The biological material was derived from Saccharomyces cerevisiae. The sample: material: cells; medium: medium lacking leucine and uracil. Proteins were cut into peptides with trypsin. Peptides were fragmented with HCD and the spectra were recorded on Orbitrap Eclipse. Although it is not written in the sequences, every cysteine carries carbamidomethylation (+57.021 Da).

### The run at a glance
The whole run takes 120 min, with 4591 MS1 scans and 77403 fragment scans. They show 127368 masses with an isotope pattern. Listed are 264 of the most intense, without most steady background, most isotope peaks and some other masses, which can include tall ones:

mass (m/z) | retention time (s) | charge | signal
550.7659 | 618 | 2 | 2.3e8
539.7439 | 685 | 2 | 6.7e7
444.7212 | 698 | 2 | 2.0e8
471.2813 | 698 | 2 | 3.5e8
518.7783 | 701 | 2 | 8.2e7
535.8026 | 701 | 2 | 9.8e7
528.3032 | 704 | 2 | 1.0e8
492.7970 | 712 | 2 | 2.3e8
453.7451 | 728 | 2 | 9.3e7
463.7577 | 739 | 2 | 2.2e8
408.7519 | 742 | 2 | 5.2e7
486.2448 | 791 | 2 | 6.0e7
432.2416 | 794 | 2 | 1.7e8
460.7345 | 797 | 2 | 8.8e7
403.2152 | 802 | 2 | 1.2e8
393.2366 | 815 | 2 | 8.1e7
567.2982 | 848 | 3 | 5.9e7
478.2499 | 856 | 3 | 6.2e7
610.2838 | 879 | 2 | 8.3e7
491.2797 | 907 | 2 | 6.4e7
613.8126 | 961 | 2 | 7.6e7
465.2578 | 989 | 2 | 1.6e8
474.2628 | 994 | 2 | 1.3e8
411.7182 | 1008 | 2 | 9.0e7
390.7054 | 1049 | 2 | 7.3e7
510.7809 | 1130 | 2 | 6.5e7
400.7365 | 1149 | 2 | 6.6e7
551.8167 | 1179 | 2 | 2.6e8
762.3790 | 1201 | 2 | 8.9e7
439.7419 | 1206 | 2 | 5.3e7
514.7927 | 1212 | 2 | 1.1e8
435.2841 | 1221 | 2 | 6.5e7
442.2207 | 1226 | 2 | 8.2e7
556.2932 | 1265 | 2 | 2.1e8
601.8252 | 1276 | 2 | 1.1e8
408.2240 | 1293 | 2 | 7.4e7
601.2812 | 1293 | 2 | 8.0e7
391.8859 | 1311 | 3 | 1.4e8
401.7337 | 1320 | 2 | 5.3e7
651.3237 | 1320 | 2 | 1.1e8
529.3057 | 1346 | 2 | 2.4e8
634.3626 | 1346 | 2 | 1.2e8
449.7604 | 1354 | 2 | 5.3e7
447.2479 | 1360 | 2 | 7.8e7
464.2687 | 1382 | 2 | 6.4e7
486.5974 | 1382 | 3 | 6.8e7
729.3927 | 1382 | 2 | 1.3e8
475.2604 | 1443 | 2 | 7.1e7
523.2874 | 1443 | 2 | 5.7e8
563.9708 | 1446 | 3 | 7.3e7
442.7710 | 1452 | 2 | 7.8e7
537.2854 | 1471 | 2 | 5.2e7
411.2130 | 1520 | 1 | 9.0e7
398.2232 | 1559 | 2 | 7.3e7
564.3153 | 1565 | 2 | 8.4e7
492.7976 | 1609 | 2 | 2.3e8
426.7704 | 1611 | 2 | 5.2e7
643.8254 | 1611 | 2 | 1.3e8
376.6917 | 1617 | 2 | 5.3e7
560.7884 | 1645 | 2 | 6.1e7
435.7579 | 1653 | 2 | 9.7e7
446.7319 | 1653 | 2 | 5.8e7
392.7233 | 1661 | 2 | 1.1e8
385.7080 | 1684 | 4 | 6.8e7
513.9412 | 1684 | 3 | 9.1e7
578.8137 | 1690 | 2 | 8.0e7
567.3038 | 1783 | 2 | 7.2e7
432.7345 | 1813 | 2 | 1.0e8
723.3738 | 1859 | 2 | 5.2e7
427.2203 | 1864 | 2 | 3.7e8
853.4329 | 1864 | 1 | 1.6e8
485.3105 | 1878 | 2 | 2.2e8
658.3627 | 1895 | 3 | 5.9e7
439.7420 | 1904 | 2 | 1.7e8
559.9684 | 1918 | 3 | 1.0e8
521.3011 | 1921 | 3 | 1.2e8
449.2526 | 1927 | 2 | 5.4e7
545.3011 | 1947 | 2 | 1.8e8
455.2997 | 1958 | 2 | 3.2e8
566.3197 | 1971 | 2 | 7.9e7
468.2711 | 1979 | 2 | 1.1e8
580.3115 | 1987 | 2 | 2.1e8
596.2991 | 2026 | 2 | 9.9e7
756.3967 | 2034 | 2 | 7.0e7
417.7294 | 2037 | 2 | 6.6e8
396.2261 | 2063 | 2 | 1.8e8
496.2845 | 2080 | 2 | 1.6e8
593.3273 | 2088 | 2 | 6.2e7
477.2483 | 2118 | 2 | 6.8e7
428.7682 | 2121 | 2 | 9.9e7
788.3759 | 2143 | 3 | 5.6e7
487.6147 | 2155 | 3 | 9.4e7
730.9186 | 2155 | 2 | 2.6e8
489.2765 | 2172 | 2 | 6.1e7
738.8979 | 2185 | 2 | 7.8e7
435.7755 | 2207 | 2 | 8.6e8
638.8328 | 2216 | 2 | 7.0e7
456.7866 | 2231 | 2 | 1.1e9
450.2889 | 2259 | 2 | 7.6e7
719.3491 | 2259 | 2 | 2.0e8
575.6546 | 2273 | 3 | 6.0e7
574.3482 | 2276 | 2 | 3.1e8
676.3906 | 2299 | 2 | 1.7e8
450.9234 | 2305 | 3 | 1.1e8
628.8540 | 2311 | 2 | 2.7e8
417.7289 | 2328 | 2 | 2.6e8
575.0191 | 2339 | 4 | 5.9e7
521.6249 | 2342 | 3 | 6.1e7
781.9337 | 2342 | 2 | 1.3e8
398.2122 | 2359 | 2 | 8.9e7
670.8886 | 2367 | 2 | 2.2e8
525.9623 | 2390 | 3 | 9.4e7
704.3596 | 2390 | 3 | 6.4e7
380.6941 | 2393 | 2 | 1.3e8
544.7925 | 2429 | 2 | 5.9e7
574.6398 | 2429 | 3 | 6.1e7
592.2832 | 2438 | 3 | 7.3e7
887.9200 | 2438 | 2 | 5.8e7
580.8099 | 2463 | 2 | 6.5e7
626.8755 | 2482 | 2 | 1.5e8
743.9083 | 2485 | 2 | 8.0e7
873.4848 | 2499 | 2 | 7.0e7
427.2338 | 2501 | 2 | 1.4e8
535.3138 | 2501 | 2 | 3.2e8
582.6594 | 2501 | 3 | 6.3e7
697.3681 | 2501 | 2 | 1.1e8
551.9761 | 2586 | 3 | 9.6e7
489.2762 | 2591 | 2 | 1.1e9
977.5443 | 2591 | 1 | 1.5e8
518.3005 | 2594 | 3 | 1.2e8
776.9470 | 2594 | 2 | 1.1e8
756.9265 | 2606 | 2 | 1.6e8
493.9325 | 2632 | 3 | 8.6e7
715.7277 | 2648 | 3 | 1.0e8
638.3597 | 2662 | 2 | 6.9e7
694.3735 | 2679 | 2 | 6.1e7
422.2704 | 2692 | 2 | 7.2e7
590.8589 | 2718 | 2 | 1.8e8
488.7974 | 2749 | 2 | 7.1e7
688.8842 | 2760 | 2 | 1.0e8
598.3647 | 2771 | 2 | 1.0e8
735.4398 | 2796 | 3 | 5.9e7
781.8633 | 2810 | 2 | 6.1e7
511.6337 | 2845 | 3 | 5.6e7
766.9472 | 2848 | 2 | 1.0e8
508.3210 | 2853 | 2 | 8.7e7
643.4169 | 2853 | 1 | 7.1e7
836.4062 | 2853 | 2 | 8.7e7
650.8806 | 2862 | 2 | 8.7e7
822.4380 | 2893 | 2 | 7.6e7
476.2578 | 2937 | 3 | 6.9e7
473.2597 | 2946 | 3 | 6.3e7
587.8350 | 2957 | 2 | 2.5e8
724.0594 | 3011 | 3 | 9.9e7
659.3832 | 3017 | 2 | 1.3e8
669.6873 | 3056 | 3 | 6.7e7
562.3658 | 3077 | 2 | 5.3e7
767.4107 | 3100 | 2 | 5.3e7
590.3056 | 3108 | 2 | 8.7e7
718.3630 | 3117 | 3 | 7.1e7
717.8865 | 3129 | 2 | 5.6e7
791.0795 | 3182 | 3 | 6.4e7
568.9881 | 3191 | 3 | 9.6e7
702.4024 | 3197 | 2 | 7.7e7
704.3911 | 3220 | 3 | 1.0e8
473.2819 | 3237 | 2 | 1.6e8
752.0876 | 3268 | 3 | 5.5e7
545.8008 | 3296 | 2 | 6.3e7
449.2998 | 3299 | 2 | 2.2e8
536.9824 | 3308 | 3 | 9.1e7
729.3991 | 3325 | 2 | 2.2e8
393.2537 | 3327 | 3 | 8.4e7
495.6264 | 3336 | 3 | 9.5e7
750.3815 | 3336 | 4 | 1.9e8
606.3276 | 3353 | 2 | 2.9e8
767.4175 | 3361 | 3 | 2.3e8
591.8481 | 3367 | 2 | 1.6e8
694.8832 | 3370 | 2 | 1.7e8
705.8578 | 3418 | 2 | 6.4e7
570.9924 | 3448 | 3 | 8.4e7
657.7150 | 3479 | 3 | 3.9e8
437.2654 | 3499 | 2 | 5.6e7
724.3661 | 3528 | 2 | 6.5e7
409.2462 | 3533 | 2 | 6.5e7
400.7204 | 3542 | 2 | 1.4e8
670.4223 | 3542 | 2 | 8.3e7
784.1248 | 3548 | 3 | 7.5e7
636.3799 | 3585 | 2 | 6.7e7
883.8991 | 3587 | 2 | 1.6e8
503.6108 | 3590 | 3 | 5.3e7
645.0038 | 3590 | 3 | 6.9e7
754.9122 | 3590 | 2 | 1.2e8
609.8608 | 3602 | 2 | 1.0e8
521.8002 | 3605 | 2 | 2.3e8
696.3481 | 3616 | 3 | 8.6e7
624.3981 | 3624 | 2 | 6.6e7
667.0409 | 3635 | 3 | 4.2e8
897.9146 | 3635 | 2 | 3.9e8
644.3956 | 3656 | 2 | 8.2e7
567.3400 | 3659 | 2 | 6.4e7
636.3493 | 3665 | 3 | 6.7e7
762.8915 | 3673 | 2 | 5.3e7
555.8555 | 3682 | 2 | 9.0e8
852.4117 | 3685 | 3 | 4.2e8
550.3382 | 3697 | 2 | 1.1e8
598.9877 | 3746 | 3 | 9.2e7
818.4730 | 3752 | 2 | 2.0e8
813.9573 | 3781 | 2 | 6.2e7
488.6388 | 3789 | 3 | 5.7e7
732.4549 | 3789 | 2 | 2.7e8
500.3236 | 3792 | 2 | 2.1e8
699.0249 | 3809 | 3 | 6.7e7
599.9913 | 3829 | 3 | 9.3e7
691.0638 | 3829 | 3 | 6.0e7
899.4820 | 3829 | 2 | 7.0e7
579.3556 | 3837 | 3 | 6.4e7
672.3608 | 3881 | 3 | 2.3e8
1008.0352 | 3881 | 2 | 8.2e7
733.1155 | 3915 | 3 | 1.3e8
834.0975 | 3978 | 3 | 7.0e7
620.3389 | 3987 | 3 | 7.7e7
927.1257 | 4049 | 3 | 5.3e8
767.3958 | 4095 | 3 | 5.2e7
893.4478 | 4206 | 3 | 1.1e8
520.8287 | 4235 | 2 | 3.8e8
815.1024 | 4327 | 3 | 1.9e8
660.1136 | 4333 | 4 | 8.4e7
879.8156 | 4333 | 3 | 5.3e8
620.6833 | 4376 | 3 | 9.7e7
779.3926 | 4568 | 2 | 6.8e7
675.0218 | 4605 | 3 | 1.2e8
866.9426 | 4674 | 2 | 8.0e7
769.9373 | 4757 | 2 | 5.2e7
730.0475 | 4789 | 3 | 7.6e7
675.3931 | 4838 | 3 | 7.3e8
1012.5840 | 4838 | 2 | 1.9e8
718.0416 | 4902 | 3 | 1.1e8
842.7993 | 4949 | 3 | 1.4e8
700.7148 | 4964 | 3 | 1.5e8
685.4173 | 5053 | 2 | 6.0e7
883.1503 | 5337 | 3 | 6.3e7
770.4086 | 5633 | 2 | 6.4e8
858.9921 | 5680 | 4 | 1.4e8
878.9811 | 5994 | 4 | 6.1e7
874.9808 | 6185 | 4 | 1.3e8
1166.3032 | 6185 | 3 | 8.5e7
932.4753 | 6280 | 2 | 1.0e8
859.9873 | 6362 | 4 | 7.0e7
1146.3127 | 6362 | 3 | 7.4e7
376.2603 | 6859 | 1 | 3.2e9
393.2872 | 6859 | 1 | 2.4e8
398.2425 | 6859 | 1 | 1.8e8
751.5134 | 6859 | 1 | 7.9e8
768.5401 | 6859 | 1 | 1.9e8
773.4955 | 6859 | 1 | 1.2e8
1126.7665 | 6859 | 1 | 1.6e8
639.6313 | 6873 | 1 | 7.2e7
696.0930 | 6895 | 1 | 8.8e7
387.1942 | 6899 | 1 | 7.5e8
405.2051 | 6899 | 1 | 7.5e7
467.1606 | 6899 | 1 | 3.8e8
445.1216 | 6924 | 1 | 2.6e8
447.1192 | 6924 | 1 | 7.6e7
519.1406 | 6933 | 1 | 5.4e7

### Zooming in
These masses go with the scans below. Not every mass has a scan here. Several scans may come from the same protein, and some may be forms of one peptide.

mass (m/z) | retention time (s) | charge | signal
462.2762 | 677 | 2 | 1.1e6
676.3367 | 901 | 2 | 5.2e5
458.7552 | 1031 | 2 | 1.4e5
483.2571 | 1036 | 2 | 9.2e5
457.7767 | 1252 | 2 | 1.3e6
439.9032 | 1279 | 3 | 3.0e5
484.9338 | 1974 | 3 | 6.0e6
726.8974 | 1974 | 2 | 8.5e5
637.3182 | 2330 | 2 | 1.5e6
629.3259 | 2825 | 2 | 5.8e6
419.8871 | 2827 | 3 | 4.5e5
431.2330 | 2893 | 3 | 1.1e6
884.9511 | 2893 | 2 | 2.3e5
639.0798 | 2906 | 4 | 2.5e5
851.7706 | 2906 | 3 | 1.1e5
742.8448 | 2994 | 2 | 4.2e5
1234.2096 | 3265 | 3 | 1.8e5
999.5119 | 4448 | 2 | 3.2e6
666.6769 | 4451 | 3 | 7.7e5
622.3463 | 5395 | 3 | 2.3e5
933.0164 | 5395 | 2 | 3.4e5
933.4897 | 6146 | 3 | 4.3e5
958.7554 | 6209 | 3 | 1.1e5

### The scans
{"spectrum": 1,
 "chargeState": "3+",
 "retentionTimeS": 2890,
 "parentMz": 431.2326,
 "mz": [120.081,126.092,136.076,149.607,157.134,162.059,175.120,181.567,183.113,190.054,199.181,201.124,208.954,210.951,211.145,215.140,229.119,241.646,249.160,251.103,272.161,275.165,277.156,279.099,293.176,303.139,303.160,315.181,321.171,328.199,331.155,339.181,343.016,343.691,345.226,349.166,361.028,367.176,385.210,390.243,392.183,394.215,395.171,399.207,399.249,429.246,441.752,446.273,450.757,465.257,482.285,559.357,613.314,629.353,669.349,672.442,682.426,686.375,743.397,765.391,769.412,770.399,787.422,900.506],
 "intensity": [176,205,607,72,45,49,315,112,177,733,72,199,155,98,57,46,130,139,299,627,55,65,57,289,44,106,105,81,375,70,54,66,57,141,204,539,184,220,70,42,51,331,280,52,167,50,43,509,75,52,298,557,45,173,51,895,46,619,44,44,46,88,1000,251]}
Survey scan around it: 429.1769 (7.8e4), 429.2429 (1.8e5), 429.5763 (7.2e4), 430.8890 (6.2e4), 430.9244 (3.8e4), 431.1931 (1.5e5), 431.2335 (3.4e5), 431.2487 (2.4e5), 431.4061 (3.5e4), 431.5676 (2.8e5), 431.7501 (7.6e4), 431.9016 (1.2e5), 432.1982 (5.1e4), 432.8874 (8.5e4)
What each peak is: 175.12 y1 | 345.23 y2 | 482.29 y3 | 241.65 y3(2+) | 629.35 y4 | 315.18 y4(2+) | 686.38 y5 | 343.69 y5(2+) | 787.42 y6 | 394.22 y6(2+) | 900.51 y7 | 450.76 y7(2+) | 229.12 b2 | 392.18 b3 | 328.20 y2-17 | 465.26 y3-17 | 669.35 y5-17 | 769.41 y6-18 | 770.40 y6-17 | 385.21 y6-18(2+) | 441.75 y7-18(2+) | 201.12 a2 | 215.14 int. LT | 249.16 int. YL-28 | 251.10 int. DY-28 | 272.16 int. LTG | 277.16 int. YL | 279.10 int. DY | 120.08 imm. F | 126.09 imm. K(ac)-17 | 136.08 imm. Y
Best match: LDYLTGFHK[+42.0106]R [high]

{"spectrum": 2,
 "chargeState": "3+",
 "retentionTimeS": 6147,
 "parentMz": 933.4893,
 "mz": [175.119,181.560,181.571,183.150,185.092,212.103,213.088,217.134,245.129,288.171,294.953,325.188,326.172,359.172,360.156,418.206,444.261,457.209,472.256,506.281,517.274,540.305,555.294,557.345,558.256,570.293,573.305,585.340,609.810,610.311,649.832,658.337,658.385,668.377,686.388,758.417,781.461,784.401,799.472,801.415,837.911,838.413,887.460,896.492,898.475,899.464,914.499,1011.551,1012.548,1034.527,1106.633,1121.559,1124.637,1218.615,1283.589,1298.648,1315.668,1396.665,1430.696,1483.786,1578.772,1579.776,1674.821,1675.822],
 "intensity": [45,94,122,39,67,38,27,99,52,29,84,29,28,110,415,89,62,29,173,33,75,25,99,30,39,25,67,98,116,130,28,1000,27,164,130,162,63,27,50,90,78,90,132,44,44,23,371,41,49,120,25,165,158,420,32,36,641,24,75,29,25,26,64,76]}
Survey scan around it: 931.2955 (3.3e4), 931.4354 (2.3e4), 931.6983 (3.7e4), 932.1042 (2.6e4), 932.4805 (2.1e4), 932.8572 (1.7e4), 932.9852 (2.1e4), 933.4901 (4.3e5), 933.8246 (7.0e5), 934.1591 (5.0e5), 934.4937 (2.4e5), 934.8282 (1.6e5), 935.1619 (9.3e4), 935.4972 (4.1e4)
What each peak is: 175.12 y1 | 418.21 y3 | 517.27 y4 | 758.42 y6 | 887.46 y7 | 1034.53 y8 | 1121.56 y9 | 1218.62 y10 | 609.81 y10(2+) | 1315.67 y11 | 658.34 y11(2+) | 1430.70 y12 | 1674.82 y14 | 837.91 y14(2+) | 325.19 b3 | 472.26 b4 | 585.34 b5 | 686.39 b6 | 799.47 b7 | 914.50 b8 | 1011.55 b9 | 1124.64 b10 | 1483.79 b13 | 1298.65 y11-17 | 668.38 b6-18 | 781.46 b7-18 | 896.49 b8-18 | 1106.63 b10-18 | 183.15 a2 | 444.26 a4 | 557.35 a5 | 185.09 int. PS | 212.10 int. PN | 213.09 int. DP | 217.13 int. PF-28 | 245.13 int. PF | 326.17 int. IDP | 359.17 int. PNF | 360.16 int. PFD | 457.21 int. PFDP | 558.26 int. PPSFE | 570.29 int. PIPFD | 573.31 int. PNFLT | 610.31 y10(2+)+i | 838.41 y14(2+)+i | 1012.55 b9+i | 1675.82 y14+i
Best match: IPNFLTIDPIPFDPPSFEAK[+42.0106]VNER [high]

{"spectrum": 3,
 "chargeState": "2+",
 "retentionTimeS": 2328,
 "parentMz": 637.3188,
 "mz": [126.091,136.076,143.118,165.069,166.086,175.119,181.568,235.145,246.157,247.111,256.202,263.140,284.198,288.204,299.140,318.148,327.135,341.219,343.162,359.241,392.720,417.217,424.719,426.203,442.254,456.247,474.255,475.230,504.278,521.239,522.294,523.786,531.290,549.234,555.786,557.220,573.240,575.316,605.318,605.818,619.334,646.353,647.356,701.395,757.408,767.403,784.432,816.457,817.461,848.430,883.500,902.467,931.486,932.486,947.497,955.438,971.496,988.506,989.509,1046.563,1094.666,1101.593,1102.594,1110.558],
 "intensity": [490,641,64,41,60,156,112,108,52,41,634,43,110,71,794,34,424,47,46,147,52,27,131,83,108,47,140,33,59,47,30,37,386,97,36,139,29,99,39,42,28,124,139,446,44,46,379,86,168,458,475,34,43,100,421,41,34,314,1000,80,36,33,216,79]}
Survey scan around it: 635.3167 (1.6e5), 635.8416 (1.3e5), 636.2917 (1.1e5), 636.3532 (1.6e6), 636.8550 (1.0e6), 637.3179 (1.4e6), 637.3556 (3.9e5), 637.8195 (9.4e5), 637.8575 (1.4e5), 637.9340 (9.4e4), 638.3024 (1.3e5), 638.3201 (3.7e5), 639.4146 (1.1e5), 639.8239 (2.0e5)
What each peak is: 175.12 y1 | 246.16 y2 | 359.24 y3 | 531.29 y5 | 701.40 y6 | 848.43 y7 | 424.72 y7(2+) | 947.50 y8 | 474.26 y8(2+) | 1110.56 y9 | 555.79 y9(2+) | 327.14 b2 | 426.20 b3 | 573.24 b4 | 784.43 y7-64 | 392.72 y7-64(2+) | 883.50 y8-64 | 442.25 y8-64(2+) | 1046.56 y9-64 | 523.79 y9-64(2+) | 299.14 a2 | 605.32 precursor-64(2+) | 235.15 int. YV-28 | 247.11 int. VM[+15.9949] | 263.14 int. YV | 318.15 int. M[+15.9949]K[+42.0106] | 343.16 int. K[+42.0106]GD | 417.22 int. VM[+15.9949]K[+42.0106] | 456.25 int. K[+42.0106]GDL | 126.09 imm. K(ac)-17 | 136.08 imm. Y | 143.12 imm. K(ac) | 605.82 precursor-64(2+)+i
Best match: YYVM[+15.9949]K[+42.0106]GDLAR [high]

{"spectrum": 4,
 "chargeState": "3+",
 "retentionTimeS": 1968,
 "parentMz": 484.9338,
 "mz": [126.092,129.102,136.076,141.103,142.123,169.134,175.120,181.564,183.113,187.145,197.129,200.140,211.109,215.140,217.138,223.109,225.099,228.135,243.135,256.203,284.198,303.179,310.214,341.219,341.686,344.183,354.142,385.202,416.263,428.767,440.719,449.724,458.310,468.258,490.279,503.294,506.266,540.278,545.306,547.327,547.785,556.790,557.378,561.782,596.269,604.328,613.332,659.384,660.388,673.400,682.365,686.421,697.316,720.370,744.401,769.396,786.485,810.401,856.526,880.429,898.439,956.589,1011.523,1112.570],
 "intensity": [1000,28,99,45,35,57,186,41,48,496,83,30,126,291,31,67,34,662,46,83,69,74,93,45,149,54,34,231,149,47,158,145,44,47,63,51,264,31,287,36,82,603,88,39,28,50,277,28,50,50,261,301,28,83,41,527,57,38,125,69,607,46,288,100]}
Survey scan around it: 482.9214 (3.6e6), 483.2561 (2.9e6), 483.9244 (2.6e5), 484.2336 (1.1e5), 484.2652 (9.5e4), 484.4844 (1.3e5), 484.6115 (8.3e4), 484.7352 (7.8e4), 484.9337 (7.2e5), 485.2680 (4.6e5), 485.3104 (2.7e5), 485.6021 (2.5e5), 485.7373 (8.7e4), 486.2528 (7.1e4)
What each peak is: 175.12 y1 | 303.18 y2 | 416.26 y3 | 545.31 y4 | 682.37 y5 | 341.69 y5(2+) | 769.40 y6 | 385.20 y6(2+) | 898.44 y7 | 449.72 y7(2+) | 1011.52 y8 | 506.27 y8(2+) | 1112.57 y9 | 556.79 y9(2+) | 613.33 y10(2+) | 228.14 b2 | 341.22 b3 | 880.43 y7-18 | 440.72 y7-18(2+) | 547.79 y9-18(2+) | 604.33 y10-18(2+) | 211.11 b2-17 | 200.14 a2 | 187.15 int. IT-28 | 197.13 int. IT-18 | 215.14 int. IT | 225.10 int. SH | 243.14 int. LE | 256.20 int. K[+42.0106]I-28 | 284.20 int. K[+42.0106]I | 344.18 int. TLE | 354.14 int. ESH | 126.09 imm. K(ac)-17
Best match: GK[+42.0106]ITLESHEIQR [high]

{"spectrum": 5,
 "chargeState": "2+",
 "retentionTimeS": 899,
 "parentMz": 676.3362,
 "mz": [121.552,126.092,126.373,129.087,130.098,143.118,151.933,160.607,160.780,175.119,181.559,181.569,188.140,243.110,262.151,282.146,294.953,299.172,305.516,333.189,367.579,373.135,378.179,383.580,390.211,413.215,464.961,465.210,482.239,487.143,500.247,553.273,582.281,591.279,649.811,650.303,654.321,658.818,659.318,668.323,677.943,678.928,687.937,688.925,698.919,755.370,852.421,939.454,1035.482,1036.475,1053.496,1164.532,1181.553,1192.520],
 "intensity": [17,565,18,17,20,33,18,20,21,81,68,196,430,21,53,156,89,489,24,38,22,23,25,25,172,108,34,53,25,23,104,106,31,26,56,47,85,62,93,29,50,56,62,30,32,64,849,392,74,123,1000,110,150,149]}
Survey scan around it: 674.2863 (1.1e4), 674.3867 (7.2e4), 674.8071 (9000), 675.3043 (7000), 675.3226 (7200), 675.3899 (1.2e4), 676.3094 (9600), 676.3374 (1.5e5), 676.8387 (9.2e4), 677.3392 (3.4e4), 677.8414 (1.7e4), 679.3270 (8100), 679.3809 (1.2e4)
What each peak is: 175.12 y1 | 262.15 y2 | 333.19 y3 | 390.21 y4 | 553.27 y5 | 654.32 y6 | 755.37 y7 | 852.42 y8 | 939.45 y9 | 1053.50 y10 | 1181.55 y11 | 591.28 y11(2+) | 299.17 b2 | 413.22 b3 | 500.25 b4 | 1035.48 y10-18 | 1036.48 y10-17 | 1164.53 y11-17 | 582.28 y11-18(2+) | 282.15 b2-17 | 482.24 b4-18 | 143.12 a1 | 243.11 int. QN | 126.09 imm. K(ac)-17
Best match: K[+42.0106]QNSPTTYGASR [high]

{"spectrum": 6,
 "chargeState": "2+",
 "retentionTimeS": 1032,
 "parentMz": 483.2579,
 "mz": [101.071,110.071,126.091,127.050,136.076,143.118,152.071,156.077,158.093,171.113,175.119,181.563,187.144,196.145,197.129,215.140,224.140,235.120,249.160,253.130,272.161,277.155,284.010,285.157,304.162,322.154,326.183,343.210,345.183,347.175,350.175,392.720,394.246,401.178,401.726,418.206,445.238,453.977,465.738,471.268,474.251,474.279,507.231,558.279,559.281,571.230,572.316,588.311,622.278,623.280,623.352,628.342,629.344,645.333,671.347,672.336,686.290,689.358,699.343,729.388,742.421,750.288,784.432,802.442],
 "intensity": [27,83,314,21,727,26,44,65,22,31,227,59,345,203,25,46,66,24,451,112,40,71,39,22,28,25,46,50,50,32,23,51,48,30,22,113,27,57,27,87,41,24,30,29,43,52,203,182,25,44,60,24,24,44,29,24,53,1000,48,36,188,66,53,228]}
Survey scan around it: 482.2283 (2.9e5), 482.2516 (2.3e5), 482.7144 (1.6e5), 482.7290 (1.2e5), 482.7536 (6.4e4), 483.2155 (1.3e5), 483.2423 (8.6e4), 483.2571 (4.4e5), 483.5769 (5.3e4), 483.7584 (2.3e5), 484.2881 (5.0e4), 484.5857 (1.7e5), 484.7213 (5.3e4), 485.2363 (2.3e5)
What each peak is: 175.12 y1 | 304.16 y2 | 418.21 y3 | 588.31 y4 | 689.36 y5 | 345.18 y5(2+) | 802.44 y6 | 401.73 y6(2+) | 277.16 b2 | 158.09 y1-17 | 401.18 y3-17 | 671.35 y5-18 | 672.34 y5-17 | 784.43 y6-18 | 392.72 y6-18(2+) | 249.16 a2 | 474.25 precursor-18(2+) | 187.14 int. LT-28 | 197.13 int. LT-18 | 215.14 int. LT | 272.16 int. TK[+42.0106] | 285.16 int. K[+42.0106]N | 126.09 imm. K(ac)-17 | 136.08 imm. Y | 143.12 imm. K(ac)
Best match: YLTK[+42.0106]NER [high]

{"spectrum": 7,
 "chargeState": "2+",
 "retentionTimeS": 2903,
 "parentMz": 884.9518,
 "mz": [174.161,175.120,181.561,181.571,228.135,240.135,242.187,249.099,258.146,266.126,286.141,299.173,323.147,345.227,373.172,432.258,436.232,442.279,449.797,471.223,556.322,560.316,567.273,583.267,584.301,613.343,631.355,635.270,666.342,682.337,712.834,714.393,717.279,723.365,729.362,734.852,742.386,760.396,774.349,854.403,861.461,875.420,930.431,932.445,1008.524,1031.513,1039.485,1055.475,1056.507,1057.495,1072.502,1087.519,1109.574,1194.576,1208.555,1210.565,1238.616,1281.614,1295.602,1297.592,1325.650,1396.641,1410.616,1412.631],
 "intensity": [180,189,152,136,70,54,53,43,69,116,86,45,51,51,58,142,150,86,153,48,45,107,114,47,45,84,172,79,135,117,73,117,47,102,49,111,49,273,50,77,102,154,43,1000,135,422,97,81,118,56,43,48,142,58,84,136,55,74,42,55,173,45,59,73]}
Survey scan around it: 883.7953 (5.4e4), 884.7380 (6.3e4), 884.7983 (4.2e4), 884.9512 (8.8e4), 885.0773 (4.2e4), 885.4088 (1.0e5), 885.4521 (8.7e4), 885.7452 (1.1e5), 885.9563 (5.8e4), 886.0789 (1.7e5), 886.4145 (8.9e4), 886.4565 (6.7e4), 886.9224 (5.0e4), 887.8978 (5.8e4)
What each peak is: nothing assigned
Best match: unidentified

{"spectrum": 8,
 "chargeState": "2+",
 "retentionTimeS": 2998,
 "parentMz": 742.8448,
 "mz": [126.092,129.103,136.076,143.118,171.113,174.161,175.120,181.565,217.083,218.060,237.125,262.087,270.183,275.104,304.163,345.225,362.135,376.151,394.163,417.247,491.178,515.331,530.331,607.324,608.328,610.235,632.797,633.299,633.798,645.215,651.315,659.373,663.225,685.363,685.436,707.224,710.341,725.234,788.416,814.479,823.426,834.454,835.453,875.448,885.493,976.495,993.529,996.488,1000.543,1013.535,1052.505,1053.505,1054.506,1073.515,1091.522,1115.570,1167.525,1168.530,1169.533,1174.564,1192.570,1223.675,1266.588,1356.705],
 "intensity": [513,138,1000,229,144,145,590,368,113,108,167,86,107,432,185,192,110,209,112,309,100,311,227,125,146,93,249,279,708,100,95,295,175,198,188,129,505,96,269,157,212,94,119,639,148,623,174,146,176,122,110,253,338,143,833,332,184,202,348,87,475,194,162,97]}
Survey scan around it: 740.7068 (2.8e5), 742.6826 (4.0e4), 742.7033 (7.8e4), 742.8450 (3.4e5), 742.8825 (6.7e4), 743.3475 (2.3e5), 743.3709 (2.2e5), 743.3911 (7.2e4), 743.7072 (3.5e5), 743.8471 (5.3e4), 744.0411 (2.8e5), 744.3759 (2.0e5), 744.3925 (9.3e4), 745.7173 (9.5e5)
What each peak is: 175.12 y1 | 304.16 y2 | 417.25 y3 | 530.33 y4 | 659.37 y5 | 788.42 y6 | 875.45 y7 | 976.50 y8 | 1091.52 y9 | 1192.57 y10 | 394.16 b3 | 610.24 b5 | 1073.52 y9-18 | 1174.56 y10-18 | 275.10 b2-18 | 376.15 b3-18 | 491.18 b4-18 | 217.08 int. TD | 136.08 imm. Y
Best match: [+42.0106]-SYTDTSEEIIER [fairly high]

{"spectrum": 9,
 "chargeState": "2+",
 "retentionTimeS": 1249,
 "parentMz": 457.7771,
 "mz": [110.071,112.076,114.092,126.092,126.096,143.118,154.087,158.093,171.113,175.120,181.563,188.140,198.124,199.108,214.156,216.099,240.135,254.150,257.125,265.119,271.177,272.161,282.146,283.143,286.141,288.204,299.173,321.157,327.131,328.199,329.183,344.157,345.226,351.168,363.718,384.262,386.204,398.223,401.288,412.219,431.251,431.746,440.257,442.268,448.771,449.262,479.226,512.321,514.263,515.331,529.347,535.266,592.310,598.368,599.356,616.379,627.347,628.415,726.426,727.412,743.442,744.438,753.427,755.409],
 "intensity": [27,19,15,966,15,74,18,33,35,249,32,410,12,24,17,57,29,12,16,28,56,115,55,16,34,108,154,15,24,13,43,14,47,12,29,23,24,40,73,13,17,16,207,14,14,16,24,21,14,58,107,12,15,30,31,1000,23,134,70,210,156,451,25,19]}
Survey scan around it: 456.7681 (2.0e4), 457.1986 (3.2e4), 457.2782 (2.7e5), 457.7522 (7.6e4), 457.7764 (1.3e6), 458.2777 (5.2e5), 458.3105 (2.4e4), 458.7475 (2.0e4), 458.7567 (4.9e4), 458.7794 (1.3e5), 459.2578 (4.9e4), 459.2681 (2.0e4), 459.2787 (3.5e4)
What each peak is: 175.12 y1 | 288.20 y2 | 401.29 y3 | 529.35 y4 | 616.38 y5 | 744.44 y6 | 299.17 b2 | 386.20 b3 | 514.26 b4 | 627.35 b5 | 158.09 y1-17 | 384.26 y3-17 | 512.32 y4-17 | 598.37 y5-18 | 599.36 y5-17 | 726.43 y6-18 | 727.41 y6-17 | 363.72 y6-18(2+) | 282.15 b2-17 | 143.12 a1 | 271.18 a2 | 448.77 precursor-18(2+) | 449.26 precursor-17(2+) | 216.10 int. QS | 329.18 int. SQI | 344.16 int. QSQ | 442.27 int. SQIL | 126.09 imm. K(ac)-17
Best match: K[+42.0106]QSQILR [fairly high]

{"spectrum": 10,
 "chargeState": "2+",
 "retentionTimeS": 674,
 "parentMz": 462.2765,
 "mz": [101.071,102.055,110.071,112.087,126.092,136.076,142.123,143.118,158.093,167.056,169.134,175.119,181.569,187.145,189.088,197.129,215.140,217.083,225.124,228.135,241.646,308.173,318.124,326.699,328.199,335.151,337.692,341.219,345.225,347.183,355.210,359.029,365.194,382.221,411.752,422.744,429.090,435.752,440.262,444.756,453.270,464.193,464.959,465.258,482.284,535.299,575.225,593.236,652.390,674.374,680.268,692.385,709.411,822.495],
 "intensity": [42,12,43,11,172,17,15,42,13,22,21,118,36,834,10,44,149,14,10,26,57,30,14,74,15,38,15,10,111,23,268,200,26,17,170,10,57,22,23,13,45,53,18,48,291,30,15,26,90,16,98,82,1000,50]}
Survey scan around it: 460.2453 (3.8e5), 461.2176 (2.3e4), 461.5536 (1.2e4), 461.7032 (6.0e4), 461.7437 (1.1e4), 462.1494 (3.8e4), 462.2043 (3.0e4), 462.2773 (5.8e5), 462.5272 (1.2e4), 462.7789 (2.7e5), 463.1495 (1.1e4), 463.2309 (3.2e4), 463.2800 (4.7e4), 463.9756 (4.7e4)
What each peak is: 175.12 y1 | 345.23 y2 | 482.28 y3 | 652.39 y4 | 326.70 y4(2+) | 709.41 y5 | 355.21 y5(2+) | 822.50 y6 | 411.75 y6(2+) | 215.14 b2 | 158.09 y1-17 | 328.20 y2-17 | 465.26 y3-17 | 692.39 y5-17 | 197.13 b2-18 | 187.15 a2 | 453.27 precursor-18(2+) | 228.14 int. GK[+42.0106] | 308.17 int. K[+42.0106]H | 341.22 int. LGK[+42.0106] | 365.19 int. GK[+42.0106]H | 535.30 int. GK[+42.0106]HK[+42.0106] | 110.07 imm. H | 112.09 imm. R-17 | 126.09 imm. K(ac)-17 | 143.12 imm. K(ac)
Best match: TLGK[+42.0106]HK[+42.0106]R [fairly high]

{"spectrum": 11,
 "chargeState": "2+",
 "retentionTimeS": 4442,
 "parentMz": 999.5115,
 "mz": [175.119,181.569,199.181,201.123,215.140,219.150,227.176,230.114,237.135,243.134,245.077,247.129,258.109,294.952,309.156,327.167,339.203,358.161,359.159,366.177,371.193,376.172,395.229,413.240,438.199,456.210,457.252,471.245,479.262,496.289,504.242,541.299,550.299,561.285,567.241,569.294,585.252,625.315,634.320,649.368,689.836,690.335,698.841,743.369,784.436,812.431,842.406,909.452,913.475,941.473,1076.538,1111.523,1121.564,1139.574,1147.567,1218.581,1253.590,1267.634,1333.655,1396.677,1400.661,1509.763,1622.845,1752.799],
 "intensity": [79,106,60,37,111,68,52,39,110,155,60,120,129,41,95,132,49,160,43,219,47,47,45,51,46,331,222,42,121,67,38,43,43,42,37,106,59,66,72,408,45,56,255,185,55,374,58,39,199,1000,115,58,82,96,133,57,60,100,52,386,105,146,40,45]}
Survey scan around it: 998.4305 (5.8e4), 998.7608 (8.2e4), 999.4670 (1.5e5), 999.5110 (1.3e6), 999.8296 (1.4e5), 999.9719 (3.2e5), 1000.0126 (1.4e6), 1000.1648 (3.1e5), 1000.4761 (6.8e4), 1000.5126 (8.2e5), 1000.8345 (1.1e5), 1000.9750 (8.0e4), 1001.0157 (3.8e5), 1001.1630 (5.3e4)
What each peak is: 247.13 y2 | 376.17 y3 | 237.14 b2 | 366.18 b3 | 479.26 b4 | 649.37 b5 | 812.43 b6 | 941.47 b7 | 1139.57 b9 | 1267.63 b10 | 634.32 b10(2+) | 1396.68 b11 | 698.84 b11(2+) | 1509.76 b12 | 1622.85 b13 | 358.16 y3-18 | 471.25 y4-18 | 1121.56 b9-18 | 561.29 b9-18(2+) | 625.32 b10-18(2+) | 689.84 b11-18(2+) | 784.44 a6 | 913.48 a7 | 199.18 int. II-28 | 215.14 int. EL-28 | 227.18 int. II | 230.11 int. TQ | 243.13 int. EL | 245.08 int. ED | 258.11 int. QE | 309.16 int. PTQ-18 | 327.17 int. PTQ | 359.16 int. TQE | 371.19 int. QEI | 395.23 int. ELK[+42.0106]-18 | 413.24 int. ELK[+42.0106] | 456.21 int. EPTQ | 550.30 int. HELK[+42.0106] | 569.29 int. PTQEI | 690.34 b11-18(2+)+i
Best match: VHELK[+42.0106]YEPTQEIIEDI [high]

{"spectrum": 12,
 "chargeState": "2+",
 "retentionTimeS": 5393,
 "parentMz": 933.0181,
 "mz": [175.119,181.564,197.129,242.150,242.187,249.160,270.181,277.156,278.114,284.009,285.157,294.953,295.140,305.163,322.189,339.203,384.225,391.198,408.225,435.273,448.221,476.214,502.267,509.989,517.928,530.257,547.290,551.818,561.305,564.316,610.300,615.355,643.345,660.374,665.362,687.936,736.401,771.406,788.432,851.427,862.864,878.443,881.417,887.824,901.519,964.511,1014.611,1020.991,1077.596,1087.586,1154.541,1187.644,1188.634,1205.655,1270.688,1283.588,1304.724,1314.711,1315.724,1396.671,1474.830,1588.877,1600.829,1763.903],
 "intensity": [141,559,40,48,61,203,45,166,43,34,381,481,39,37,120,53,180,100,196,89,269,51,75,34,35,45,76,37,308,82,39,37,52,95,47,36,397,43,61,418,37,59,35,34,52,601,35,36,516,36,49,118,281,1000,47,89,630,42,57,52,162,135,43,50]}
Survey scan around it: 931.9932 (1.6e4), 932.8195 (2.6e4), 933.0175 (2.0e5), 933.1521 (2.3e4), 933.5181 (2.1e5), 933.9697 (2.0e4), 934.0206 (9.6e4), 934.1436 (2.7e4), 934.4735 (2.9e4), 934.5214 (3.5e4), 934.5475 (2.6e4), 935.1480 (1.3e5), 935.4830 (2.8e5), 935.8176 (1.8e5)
What each peak is: 175.12 y1 | 322.19 y2 | 435.27 y3 | 564.32 y4 | 665.36 y5 | 736.40 y6 | 851.43 y7 | 964.51 y8 | 1077.60 y9 | 1205.66 y10 | 1304.72 y11 | 1474.83 y12 | 1588.88 y13 | 277.16 b2 | 391.20 b3 | 561.31 b4 | 660.37 b5 | 788.43 b6 | 901.52 b7 | 305.16 y2-17 | 547.29 y4-17 | 1187.64 y10-18 | 1188.63 y10-17 | 643.35 b5-17 | 771.41 b6-17 | 249.16 a2 | 242.15 int. QL | 242.19 int. K[+42.0106]V-28 | 270.18 int. K[+42.0106]V | 278.11 int. YN | 285.16 int. NK[+42.0106] | 384.23 int. NK[+42.0106]V | 448.22 int. YNK[+42.0106]
Best match: IYNK[+42.0106]VQLLDATEIFR [high]

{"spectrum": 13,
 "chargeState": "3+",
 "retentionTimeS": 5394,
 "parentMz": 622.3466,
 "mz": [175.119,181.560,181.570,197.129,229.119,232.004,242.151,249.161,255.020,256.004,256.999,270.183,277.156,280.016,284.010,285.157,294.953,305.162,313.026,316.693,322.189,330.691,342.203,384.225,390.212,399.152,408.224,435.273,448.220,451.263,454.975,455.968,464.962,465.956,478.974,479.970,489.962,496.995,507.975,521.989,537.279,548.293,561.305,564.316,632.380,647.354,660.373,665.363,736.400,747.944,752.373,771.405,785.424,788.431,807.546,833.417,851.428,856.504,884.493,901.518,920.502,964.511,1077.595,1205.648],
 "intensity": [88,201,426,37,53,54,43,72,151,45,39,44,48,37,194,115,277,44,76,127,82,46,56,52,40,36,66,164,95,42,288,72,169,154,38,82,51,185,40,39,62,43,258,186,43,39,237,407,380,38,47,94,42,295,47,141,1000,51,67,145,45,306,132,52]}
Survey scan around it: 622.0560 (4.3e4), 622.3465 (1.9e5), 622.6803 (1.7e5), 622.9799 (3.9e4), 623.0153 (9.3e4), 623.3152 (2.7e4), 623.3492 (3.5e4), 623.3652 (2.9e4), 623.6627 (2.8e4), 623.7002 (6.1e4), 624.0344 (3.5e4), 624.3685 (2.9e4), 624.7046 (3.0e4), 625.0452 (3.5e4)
The same neutral mass as scan 12, at another charge and at about the same time. Shared peaks include that scan's y3, y4, y5, y6, y7, y8, y9 and y10.
What each peak is: 175.12 y1 | 322.19 y2 | 435.27 y3 | 564.32 y4 | 665.36 y5 | 736.40 y6 | 851.43 y7 | 964.51 y8 | 1077.60 y9 | 1205.65 y10 | 277.16 b2 | 561.31 b4 | 660.37 b5 | 330.69 b5(2+) | 788.43 b6 | 901.52 b7 | 451.26 b7(2+) | 305.16 y2-17 | 647.35 y5-18 | 833.42 y7-18 | 771.41 b6-17 | 884.49 b7-17 | 249.16 a2 | 632.38 a5 | 229.12 int. LD | 242.15 int. QL | 270.18 int. K[+42.0106]V | 285.16 int. NK[+42.0106] | 342.20 int. LLD | 384.23 int. NK[+42.0106]V | 448.22 int. YNK[+42.0106]
Best match: IYNK[+42.0106]VQLLDATEIFR [high]

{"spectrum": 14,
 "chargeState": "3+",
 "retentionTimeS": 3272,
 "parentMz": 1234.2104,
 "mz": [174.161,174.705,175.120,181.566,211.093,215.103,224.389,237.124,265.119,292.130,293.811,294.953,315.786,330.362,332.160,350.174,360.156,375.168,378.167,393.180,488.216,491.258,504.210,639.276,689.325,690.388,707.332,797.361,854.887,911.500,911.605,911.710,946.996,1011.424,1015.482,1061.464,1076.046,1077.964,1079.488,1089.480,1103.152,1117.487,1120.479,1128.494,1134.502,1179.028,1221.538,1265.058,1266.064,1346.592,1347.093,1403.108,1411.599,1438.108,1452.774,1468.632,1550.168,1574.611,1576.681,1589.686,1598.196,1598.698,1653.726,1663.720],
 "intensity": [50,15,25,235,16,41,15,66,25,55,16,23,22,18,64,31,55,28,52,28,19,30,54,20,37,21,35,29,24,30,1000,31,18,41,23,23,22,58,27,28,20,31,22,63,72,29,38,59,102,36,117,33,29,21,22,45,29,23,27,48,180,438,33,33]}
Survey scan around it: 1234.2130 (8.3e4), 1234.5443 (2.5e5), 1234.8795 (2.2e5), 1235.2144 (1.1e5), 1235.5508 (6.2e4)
What each peak is: 175.12 y1 | 491.26 y4 | 707.33 y6 | 1134.50 y11 | 689.33 y13(2+) | 797.36 y15(2+) | 1077.96 y21(2+) | 1128.49 y22(2+) | 1221.54 y24(2+) | 1265.06 y25(2+) | 1346.59 y26(2+) | 1598.20 y30(2+) | 215.10 b2 | 378.17 b3 | 237.12 y4-18(2+) | 1117.49 y11-17 | 1576.68 y15-17 | 1589.69 y30-17(2+) | 360.16 b3-18 | 488.22 b4-18 | 350.17 a3 | 375.17 int. PYN | 393.18 int. TYQ | 504.21 int. PYNE | 1598.70 y30(2+)+i
Best match: [+42.0106]-ATYQPYNEYSSVTGGGFENSESRPGSGESETNTR [fairly high]

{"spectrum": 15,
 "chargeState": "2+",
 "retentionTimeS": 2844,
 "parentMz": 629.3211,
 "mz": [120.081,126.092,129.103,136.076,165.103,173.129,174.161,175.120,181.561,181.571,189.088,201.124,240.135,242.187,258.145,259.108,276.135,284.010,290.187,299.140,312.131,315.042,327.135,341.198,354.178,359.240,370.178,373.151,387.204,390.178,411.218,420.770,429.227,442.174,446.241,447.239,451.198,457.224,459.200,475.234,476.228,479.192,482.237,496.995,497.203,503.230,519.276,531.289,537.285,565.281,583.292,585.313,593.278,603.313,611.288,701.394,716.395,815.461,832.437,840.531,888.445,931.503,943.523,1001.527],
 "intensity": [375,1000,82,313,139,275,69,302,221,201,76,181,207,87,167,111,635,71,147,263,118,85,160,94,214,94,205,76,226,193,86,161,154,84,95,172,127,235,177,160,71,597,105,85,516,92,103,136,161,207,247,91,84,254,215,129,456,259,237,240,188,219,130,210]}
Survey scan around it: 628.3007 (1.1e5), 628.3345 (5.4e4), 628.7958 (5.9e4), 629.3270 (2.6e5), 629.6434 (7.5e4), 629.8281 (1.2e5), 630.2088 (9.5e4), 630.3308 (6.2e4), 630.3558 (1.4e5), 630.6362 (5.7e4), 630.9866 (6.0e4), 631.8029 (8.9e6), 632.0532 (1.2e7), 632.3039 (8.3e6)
Compared with scan 3, this peptide measures about 16.00 Da lighter. Recurring here: scan 3's b2, y1, y3, y5 and y6. Shifted by that mass: scan 3's y7 to 832.44, y8 to 931.50.
What each peak is: 175.12 y1 | 359.24 y3 | 531.29 y5 | 701.39 y6 | 832.44 y7 | 931.50 y8 | 327.14 b2 | 299.14 a2 | 126.09 imm. K(ac)-17 | 136.08 imm. Y
Best match: YYVMK[+42.0106]GDLAR [fairly high]

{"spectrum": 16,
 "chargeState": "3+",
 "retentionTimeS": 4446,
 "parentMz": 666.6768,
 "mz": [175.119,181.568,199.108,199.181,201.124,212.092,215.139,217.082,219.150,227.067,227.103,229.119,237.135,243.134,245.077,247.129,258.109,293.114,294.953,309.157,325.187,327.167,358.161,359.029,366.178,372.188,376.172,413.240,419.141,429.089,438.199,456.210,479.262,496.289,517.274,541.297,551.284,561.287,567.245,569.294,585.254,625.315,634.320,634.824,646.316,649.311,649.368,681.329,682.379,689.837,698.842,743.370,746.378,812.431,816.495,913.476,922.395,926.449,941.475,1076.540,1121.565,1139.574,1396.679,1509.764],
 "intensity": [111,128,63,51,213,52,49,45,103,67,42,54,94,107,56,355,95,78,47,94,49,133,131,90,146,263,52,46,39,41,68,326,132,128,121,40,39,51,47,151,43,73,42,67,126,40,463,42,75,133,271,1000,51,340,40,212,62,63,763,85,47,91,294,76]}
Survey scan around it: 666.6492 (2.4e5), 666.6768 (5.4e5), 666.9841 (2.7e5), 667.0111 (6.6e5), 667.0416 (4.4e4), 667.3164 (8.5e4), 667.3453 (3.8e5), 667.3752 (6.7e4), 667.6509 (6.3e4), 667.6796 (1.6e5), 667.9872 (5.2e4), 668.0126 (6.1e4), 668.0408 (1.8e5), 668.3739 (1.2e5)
Same neutral mass as scan 11, in a different charge state and at about the same time. The peaks in common include that scan's b7, b9, b10(2+), b11, b11(2+), b12, y2 and y3.
What each peak is: 247.13 y2 | 376.17 y3 | 237.14 b2 | 366.18 b3 | 479.26 b4 | 649.37 b5 | 325.19 b5(2+) | 812.43 b6 | 941.48 b7 | 1139.57 b9 | 634.32 b10(2+) | 1396.68 b11 | 698.84 b11(2+) | 1509.76 b12 | 229.12 y2-18 | 358.16 y3-18 | 1121.57 b9-18 | 561.29 b9-18(2+) | 625.32 b10-18(2+) | 689.84 b11-18(2+) | 746.38 b12-18(2+) | 913.48 a7 | 199.11 int. PT | 215.14 int. EL-28 | 217.08 int. ED-28 | 227.07 int. ED-18 | 227.10 int. EP | 243.13 int. EL | 245.08 int. ED | 258.11 int. QE | 293.11 int. YE | 309.16 int. PTQ-18 | 327.17 int. PTQ | 413.24 int. ELK[+42.0106] | 456.21 int. EPTQ | 569.29 int. PTQEI | 682.38 int. PTQEII
Best match: VHELK[+42.0106]YEPTQEIIEDI [high]

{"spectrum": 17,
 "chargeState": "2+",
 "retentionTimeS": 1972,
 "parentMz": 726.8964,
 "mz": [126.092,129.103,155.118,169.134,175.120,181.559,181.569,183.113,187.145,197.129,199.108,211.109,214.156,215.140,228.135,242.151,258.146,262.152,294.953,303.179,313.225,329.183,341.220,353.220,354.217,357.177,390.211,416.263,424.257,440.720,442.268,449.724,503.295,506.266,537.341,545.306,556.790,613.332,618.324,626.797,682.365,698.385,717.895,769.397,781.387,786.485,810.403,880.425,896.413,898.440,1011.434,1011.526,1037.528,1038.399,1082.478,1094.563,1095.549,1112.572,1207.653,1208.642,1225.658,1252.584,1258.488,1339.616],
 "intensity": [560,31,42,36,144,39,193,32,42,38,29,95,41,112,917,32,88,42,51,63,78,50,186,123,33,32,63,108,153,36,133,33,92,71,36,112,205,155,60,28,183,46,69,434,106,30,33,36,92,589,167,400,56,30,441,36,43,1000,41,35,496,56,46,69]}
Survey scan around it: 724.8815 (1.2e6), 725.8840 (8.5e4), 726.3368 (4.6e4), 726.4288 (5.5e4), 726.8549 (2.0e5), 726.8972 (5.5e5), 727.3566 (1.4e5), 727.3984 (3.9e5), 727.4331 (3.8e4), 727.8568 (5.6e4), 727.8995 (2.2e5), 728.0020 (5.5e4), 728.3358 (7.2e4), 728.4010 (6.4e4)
Same neutral mass as scan 4, at another charge and at about the same time. Shared peaks include that scan's y6, y7, y7(2+), y8, y8(2+), y9, y9(2+) and y10(2+).
What each peak is: 175.12 y1 | 303.18 y2 | 416.26 y3 | 545.31 y4 | 682.37 y5 | 769.40 y6 | 898.44 y7 | 449.72 y7(2+) | 1011.53 y8 | 506.27 y8(2+) | 1112.57 y9 | 556.79 y9(2+) | 1225.66 y10 | 613.33 y10(2+) | 698.39 y11(2+) | 228.14 b2 | 341.22 b3 | 442.27 b4 | 1037.53 b9 | 880.43 y7-18 | 440.72 y7-18(2+) | 1094.56 y9-18 | 1095.55 y9-17 | 1207.65 y10-18 | 1208.64 y10-17 | 211.11 b2-17 | 424.26 b4-18 | 537.34 b5-18 | 313.23 a3 | 717.90 precursor-18(2+) | 187.15 int. IT-28 | 197.13 int. IT-18 | 214.16 int. IQ-28 | 215.14 int. IT | 242.15 int. IQ | 126.09 imm. K(ac)-17
Best match: GK[+42.0106]ITLESHEIQR [high]

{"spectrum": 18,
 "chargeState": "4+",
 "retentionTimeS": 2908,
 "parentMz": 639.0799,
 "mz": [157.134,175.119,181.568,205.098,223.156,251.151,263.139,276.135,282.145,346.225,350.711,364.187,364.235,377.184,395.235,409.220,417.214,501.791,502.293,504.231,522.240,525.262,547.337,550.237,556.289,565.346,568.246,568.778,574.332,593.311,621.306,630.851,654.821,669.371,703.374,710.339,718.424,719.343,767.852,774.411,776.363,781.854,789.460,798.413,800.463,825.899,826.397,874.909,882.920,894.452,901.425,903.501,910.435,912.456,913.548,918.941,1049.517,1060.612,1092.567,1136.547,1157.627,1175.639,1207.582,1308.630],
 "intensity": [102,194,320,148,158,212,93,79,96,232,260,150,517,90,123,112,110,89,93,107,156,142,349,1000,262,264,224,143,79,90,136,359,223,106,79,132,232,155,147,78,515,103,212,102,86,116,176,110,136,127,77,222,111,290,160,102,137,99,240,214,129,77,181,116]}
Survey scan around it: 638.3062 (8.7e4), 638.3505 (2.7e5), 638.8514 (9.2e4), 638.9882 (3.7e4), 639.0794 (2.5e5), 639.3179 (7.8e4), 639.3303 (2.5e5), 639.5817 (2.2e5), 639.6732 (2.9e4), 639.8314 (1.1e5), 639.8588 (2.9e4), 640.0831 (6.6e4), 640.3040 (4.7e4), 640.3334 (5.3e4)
What each peak is: 175.12 y1 | 409.22 y3 | 556.29 y4 | 669.37 y5 | 798.41 y6 | 912.46 y7 | 1049.52 y8 | 525.26 y8(2+) | 1136.55 y9 | 568.78 y9(2+) | 1207.58 y10 | 1308.63 y11 | 654.82 y11(2+) | 719.34 y12(2+) | 776.36 y13(2+) | 825.90 y14(2+) | 882.92 y15(2+) | 251.15 b2 | 364.24 b3 | 718.42 b6 | 789.46 b7 | 395.24 b7(2+) | 903.50 b8 | 501.79 b9(2+) | 894.45 y7-18 | 710.34 y12-18(2+) | 767.85 y13-17(2+) | 346.23 b3-18 | 350.71 b6-18(2+) | 223.16 a2 | 502.29 b9(2+)+i | 826.40 y14(2+)+i
Best match: HIIPSK[+42.0106]ANVNETASHNEIFYAR [high]

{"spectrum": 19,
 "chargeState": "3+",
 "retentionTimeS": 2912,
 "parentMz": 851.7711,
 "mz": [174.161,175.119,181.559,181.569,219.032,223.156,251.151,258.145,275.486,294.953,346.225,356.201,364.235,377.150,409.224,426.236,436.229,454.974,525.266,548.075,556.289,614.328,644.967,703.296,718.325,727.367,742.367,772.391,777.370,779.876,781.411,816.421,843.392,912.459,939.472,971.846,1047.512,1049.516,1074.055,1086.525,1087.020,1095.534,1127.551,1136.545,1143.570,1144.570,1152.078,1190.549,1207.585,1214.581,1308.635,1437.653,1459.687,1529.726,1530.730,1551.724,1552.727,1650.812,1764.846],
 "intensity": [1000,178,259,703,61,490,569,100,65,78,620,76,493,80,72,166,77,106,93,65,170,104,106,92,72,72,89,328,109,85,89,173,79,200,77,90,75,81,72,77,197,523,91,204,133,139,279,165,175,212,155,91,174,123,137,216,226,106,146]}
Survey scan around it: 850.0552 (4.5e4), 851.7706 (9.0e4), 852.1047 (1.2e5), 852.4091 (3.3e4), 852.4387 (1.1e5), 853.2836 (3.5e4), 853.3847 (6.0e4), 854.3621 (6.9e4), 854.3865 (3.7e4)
The same neutral mass as scan 18, in a different charge state and at about the same time. The peaks in common include scan 18's y3, y4, y7, y8, y8(2+), y9, y10 and y11.
What each peak is: 175.12 y1 | 409.22 y3 | 556.29 y4 | 912.46 y7 | 1049.52 y8 | 525.27 y8(2+) | 1136.55 y9 | 1207.59 y10 | 1308.64 y11 | 1551.72 y13 | 1764.85 y15 | 1095.53 y19(2+) | 1152.08 y20(2+) | 251.15 b2 | 364.24 b3 | 1086.53 y19-18(2+) | 1087.02 y19-17(2+) | 1143.57 y20-17(2+) | 346.23 b3-18 | 614.33 b11-18(2+) | 223.16 a2 | 258.15 int. SK[+42.0106] | 426.24 int. PSK[+42.0106]A | 1552.73 y13+i
Best match: HIIPSK[+42.0106]ANVNETASHNEIFYAR [high]

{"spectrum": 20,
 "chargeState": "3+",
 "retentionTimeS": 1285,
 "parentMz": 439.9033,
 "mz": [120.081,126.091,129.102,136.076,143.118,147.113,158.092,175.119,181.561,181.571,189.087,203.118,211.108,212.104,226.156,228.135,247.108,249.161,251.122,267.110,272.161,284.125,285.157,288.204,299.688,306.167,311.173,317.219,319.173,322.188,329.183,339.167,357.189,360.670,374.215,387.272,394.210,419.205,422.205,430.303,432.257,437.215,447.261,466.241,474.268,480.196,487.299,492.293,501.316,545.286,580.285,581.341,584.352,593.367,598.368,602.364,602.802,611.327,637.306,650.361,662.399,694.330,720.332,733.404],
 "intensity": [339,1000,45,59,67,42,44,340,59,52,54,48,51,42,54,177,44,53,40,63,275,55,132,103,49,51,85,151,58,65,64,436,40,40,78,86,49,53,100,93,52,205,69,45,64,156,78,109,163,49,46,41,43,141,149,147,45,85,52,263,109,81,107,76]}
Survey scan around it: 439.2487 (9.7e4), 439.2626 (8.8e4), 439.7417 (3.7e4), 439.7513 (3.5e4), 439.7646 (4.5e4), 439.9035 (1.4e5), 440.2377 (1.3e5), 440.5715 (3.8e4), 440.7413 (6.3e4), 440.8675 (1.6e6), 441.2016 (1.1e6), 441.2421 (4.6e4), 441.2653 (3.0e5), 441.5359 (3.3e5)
What each peak is: 175.12 y1 | 288.20 y2 | 387.27 y3 | 501.32 y4 | 598.37 y5 | 299.69 y5(2+) | 437.22 b3 | 720.33 b6 | 360.67 b6(2+) | 158.09 y1-17 | 581.34 y5-17 | 419.21 b3-18 | 143.12 a1 | 272.16 a2 | 284.13 int. PGE | 311.17 int. PNV | 126.09 imm. K(ac)-17
Best match: K[+42.0106]EHPGEPNVIR [high]

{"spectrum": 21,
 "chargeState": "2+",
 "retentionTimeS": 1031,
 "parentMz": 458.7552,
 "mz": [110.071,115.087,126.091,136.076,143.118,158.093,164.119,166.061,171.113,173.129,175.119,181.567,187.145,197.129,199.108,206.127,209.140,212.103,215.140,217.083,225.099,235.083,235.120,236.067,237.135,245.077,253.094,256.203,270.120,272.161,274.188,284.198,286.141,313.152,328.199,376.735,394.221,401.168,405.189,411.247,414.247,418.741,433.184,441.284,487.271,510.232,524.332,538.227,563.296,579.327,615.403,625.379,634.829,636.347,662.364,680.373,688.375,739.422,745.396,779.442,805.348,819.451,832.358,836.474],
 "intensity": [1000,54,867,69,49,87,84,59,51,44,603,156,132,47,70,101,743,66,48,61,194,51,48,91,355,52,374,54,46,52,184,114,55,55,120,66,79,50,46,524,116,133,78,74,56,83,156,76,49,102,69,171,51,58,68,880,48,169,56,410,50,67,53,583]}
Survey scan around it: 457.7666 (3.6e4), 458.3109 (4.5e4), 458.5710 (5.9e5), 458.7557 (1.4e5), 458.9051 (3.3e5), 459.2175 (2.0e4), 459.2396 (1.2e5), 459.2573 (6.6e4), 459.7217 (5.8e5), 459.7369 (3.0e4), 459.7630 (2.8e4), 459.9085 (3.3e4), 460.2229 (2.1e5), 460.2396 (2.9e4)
What each peak is: 175.12 y1 | 579.33 y4 | 680.37 y5 | 779.44 y6 | 237.14 b2 | 158.09 y1-17 | 328.20 y2-17 | 414.25 y3-18 | 662.36 y5-18 | 209.14 a2 | 110.07 imm. H | 126.09 imm. K(ac)-17 | 143.12 imm. K(ac)
Best match: HVTFSK[+42.0106]R [high]

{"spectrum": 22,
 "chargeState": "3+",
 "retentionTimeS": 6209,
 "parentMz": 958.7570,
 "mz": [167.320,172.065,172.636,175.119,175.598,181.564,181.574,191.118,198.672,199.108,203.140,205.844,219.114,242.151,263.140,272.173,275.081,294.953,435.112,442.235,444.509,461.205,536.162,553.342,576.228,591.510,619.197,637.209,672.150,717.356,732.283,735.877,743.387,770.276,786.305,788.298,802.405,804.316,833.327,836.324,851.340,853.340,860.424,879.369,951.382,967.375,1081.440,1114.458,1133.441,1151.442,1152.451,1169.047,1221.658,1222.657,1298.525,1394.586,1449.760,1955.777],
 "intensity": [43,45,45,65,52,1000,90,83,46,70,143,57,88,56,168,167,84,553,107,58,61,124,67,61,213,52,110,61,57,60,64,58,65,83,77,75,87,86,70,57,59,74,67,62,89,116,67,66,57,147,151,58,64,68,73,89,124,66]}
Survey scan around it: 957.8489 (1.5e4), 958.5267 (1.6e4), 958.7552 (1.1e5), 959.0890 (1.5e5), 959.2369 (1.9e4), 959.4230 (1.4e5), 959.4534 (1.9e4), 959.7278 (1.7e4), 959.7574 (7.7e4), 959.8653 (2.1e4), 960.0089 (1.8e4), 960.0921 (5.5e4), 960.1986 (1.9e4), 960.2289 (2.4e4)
What each peak is: 203.14 y2 | 275.08 b2 | 435.11 b3 | 536.16 b4 | 637.21 b5 | 851.34 b7 | 1151.44 b10 | 1298.53 b11 | 619.20 b5-18 | 732.28 b6-18 | 833.33 b7-18 | 1133.44 b10-18 | 1394.59 b12-17 | 1152.45 b10+i
Best match: NCCTTLTDQGFIYPTFDDNNFFAL [fairly high]

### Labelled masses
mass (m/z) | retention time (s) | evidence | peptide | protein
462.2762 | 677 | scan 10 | TLGK[+42.0106]HK[+42.0106]R | ERV14
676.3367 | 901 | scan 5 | K[+42.0106]QNSPTTYGASR | LEO1
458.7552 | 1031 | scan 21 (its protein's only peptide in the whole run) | HVTFSK[+42.0106]R | ARG80 (or a close relative) (rests on one peptide)
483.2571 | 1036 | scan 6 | YLTK[+42.0106]NER | RRP17
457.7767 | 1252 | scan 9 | K[+42.0106]QSQILR | LEO1
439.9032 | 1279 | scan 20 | K[+42.0106]EHPGEPNVIR | PTC5
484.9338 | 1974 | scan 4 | GK[+42.0106]ITLESHEIQR | ITR1
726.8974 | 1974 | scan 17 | GK[+42.0106]ITLESHEIQR | ITR1
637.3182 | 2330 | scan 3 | YYVM[+15.9949]K[+42.0106]GDLAR | ITR1
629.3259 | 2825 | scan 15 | YYVMK[+42.0106]GDLAR | ITR1
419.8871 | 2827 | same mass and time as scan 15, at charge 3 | YYVMK[+42.0106]GDLAR | ITR1
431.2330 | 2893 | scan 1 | LDYLTGFHK[+42.0106]R | RRP17
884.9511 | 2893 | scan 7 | not assigned | -
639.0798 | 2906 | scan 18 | HIIPSK[+42.0106]ANVNETASHNEIFYAR | LEO1
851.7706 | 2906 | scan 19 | HIIPSK[+42.0106]ANVNETASHNEIFYAR | LEO1
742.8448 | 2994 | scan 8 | [+42.0106]-SYTDTSEEIIER | ITR1
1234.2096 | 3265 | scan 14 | [+42.0106]-ATYQPYNEYSSVTGGGFENSESRPGSGESETNTR | RFA2
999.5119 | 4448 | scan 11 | VHELK[+42.0106]YEPTQEIIEDI | ITR1
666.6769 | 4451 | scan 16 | VHELK[+42.0106]YEPTQEIIEDI | ITR1
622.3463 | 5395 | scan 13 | IYNK[+42.0106]VQLLDATEIFR | ERV14
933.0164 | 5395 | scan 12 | IYNK[+42.0106]VQLLDATEIFR | ERV14
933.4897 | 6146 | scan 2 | IPNFLTIDPIPFDPPSFEAK[+42.0106]VNER | LEO1
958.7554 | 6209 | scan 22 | NCCTTLTDQGFIYPTFDDNNFFAL | RFA2

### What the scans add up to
- Scans 1 and 6: 2 peptides of Ribosomal RNA-processing protein 17 (RRP17, Q04031). These scans cover residues 37-46 and 215-221 of its 235 residues.
- Scans 2, 5, 9, 18 and 19: 4 peptides of RNA polymerase-associated protein LEO1 (LEO1, P38439). These scans cover residues 151-196, 337-343 and 369-380 of its 464 residues.
- Scans 3, 4, 8, 11, 15, 16 and 17: 4 peptides of Myo-inositol transporter 1 (ITR1, P30605). These scans cover residues 40-51, 272-281, 289-300 and 569-584 of its 584 residues.
- Scans 10, 12 and 13: 2 peptides of ER-derived vesicles protein ERV14 (ERV14, P53173). These scans cover residues 85-106 of its 138 residues.
- Scans 14 and 22: 2 peptides of Replication factor A protein 2 (RFA2, P26754). These scans cover residues 2-35 and 250-273 of its 273 residues.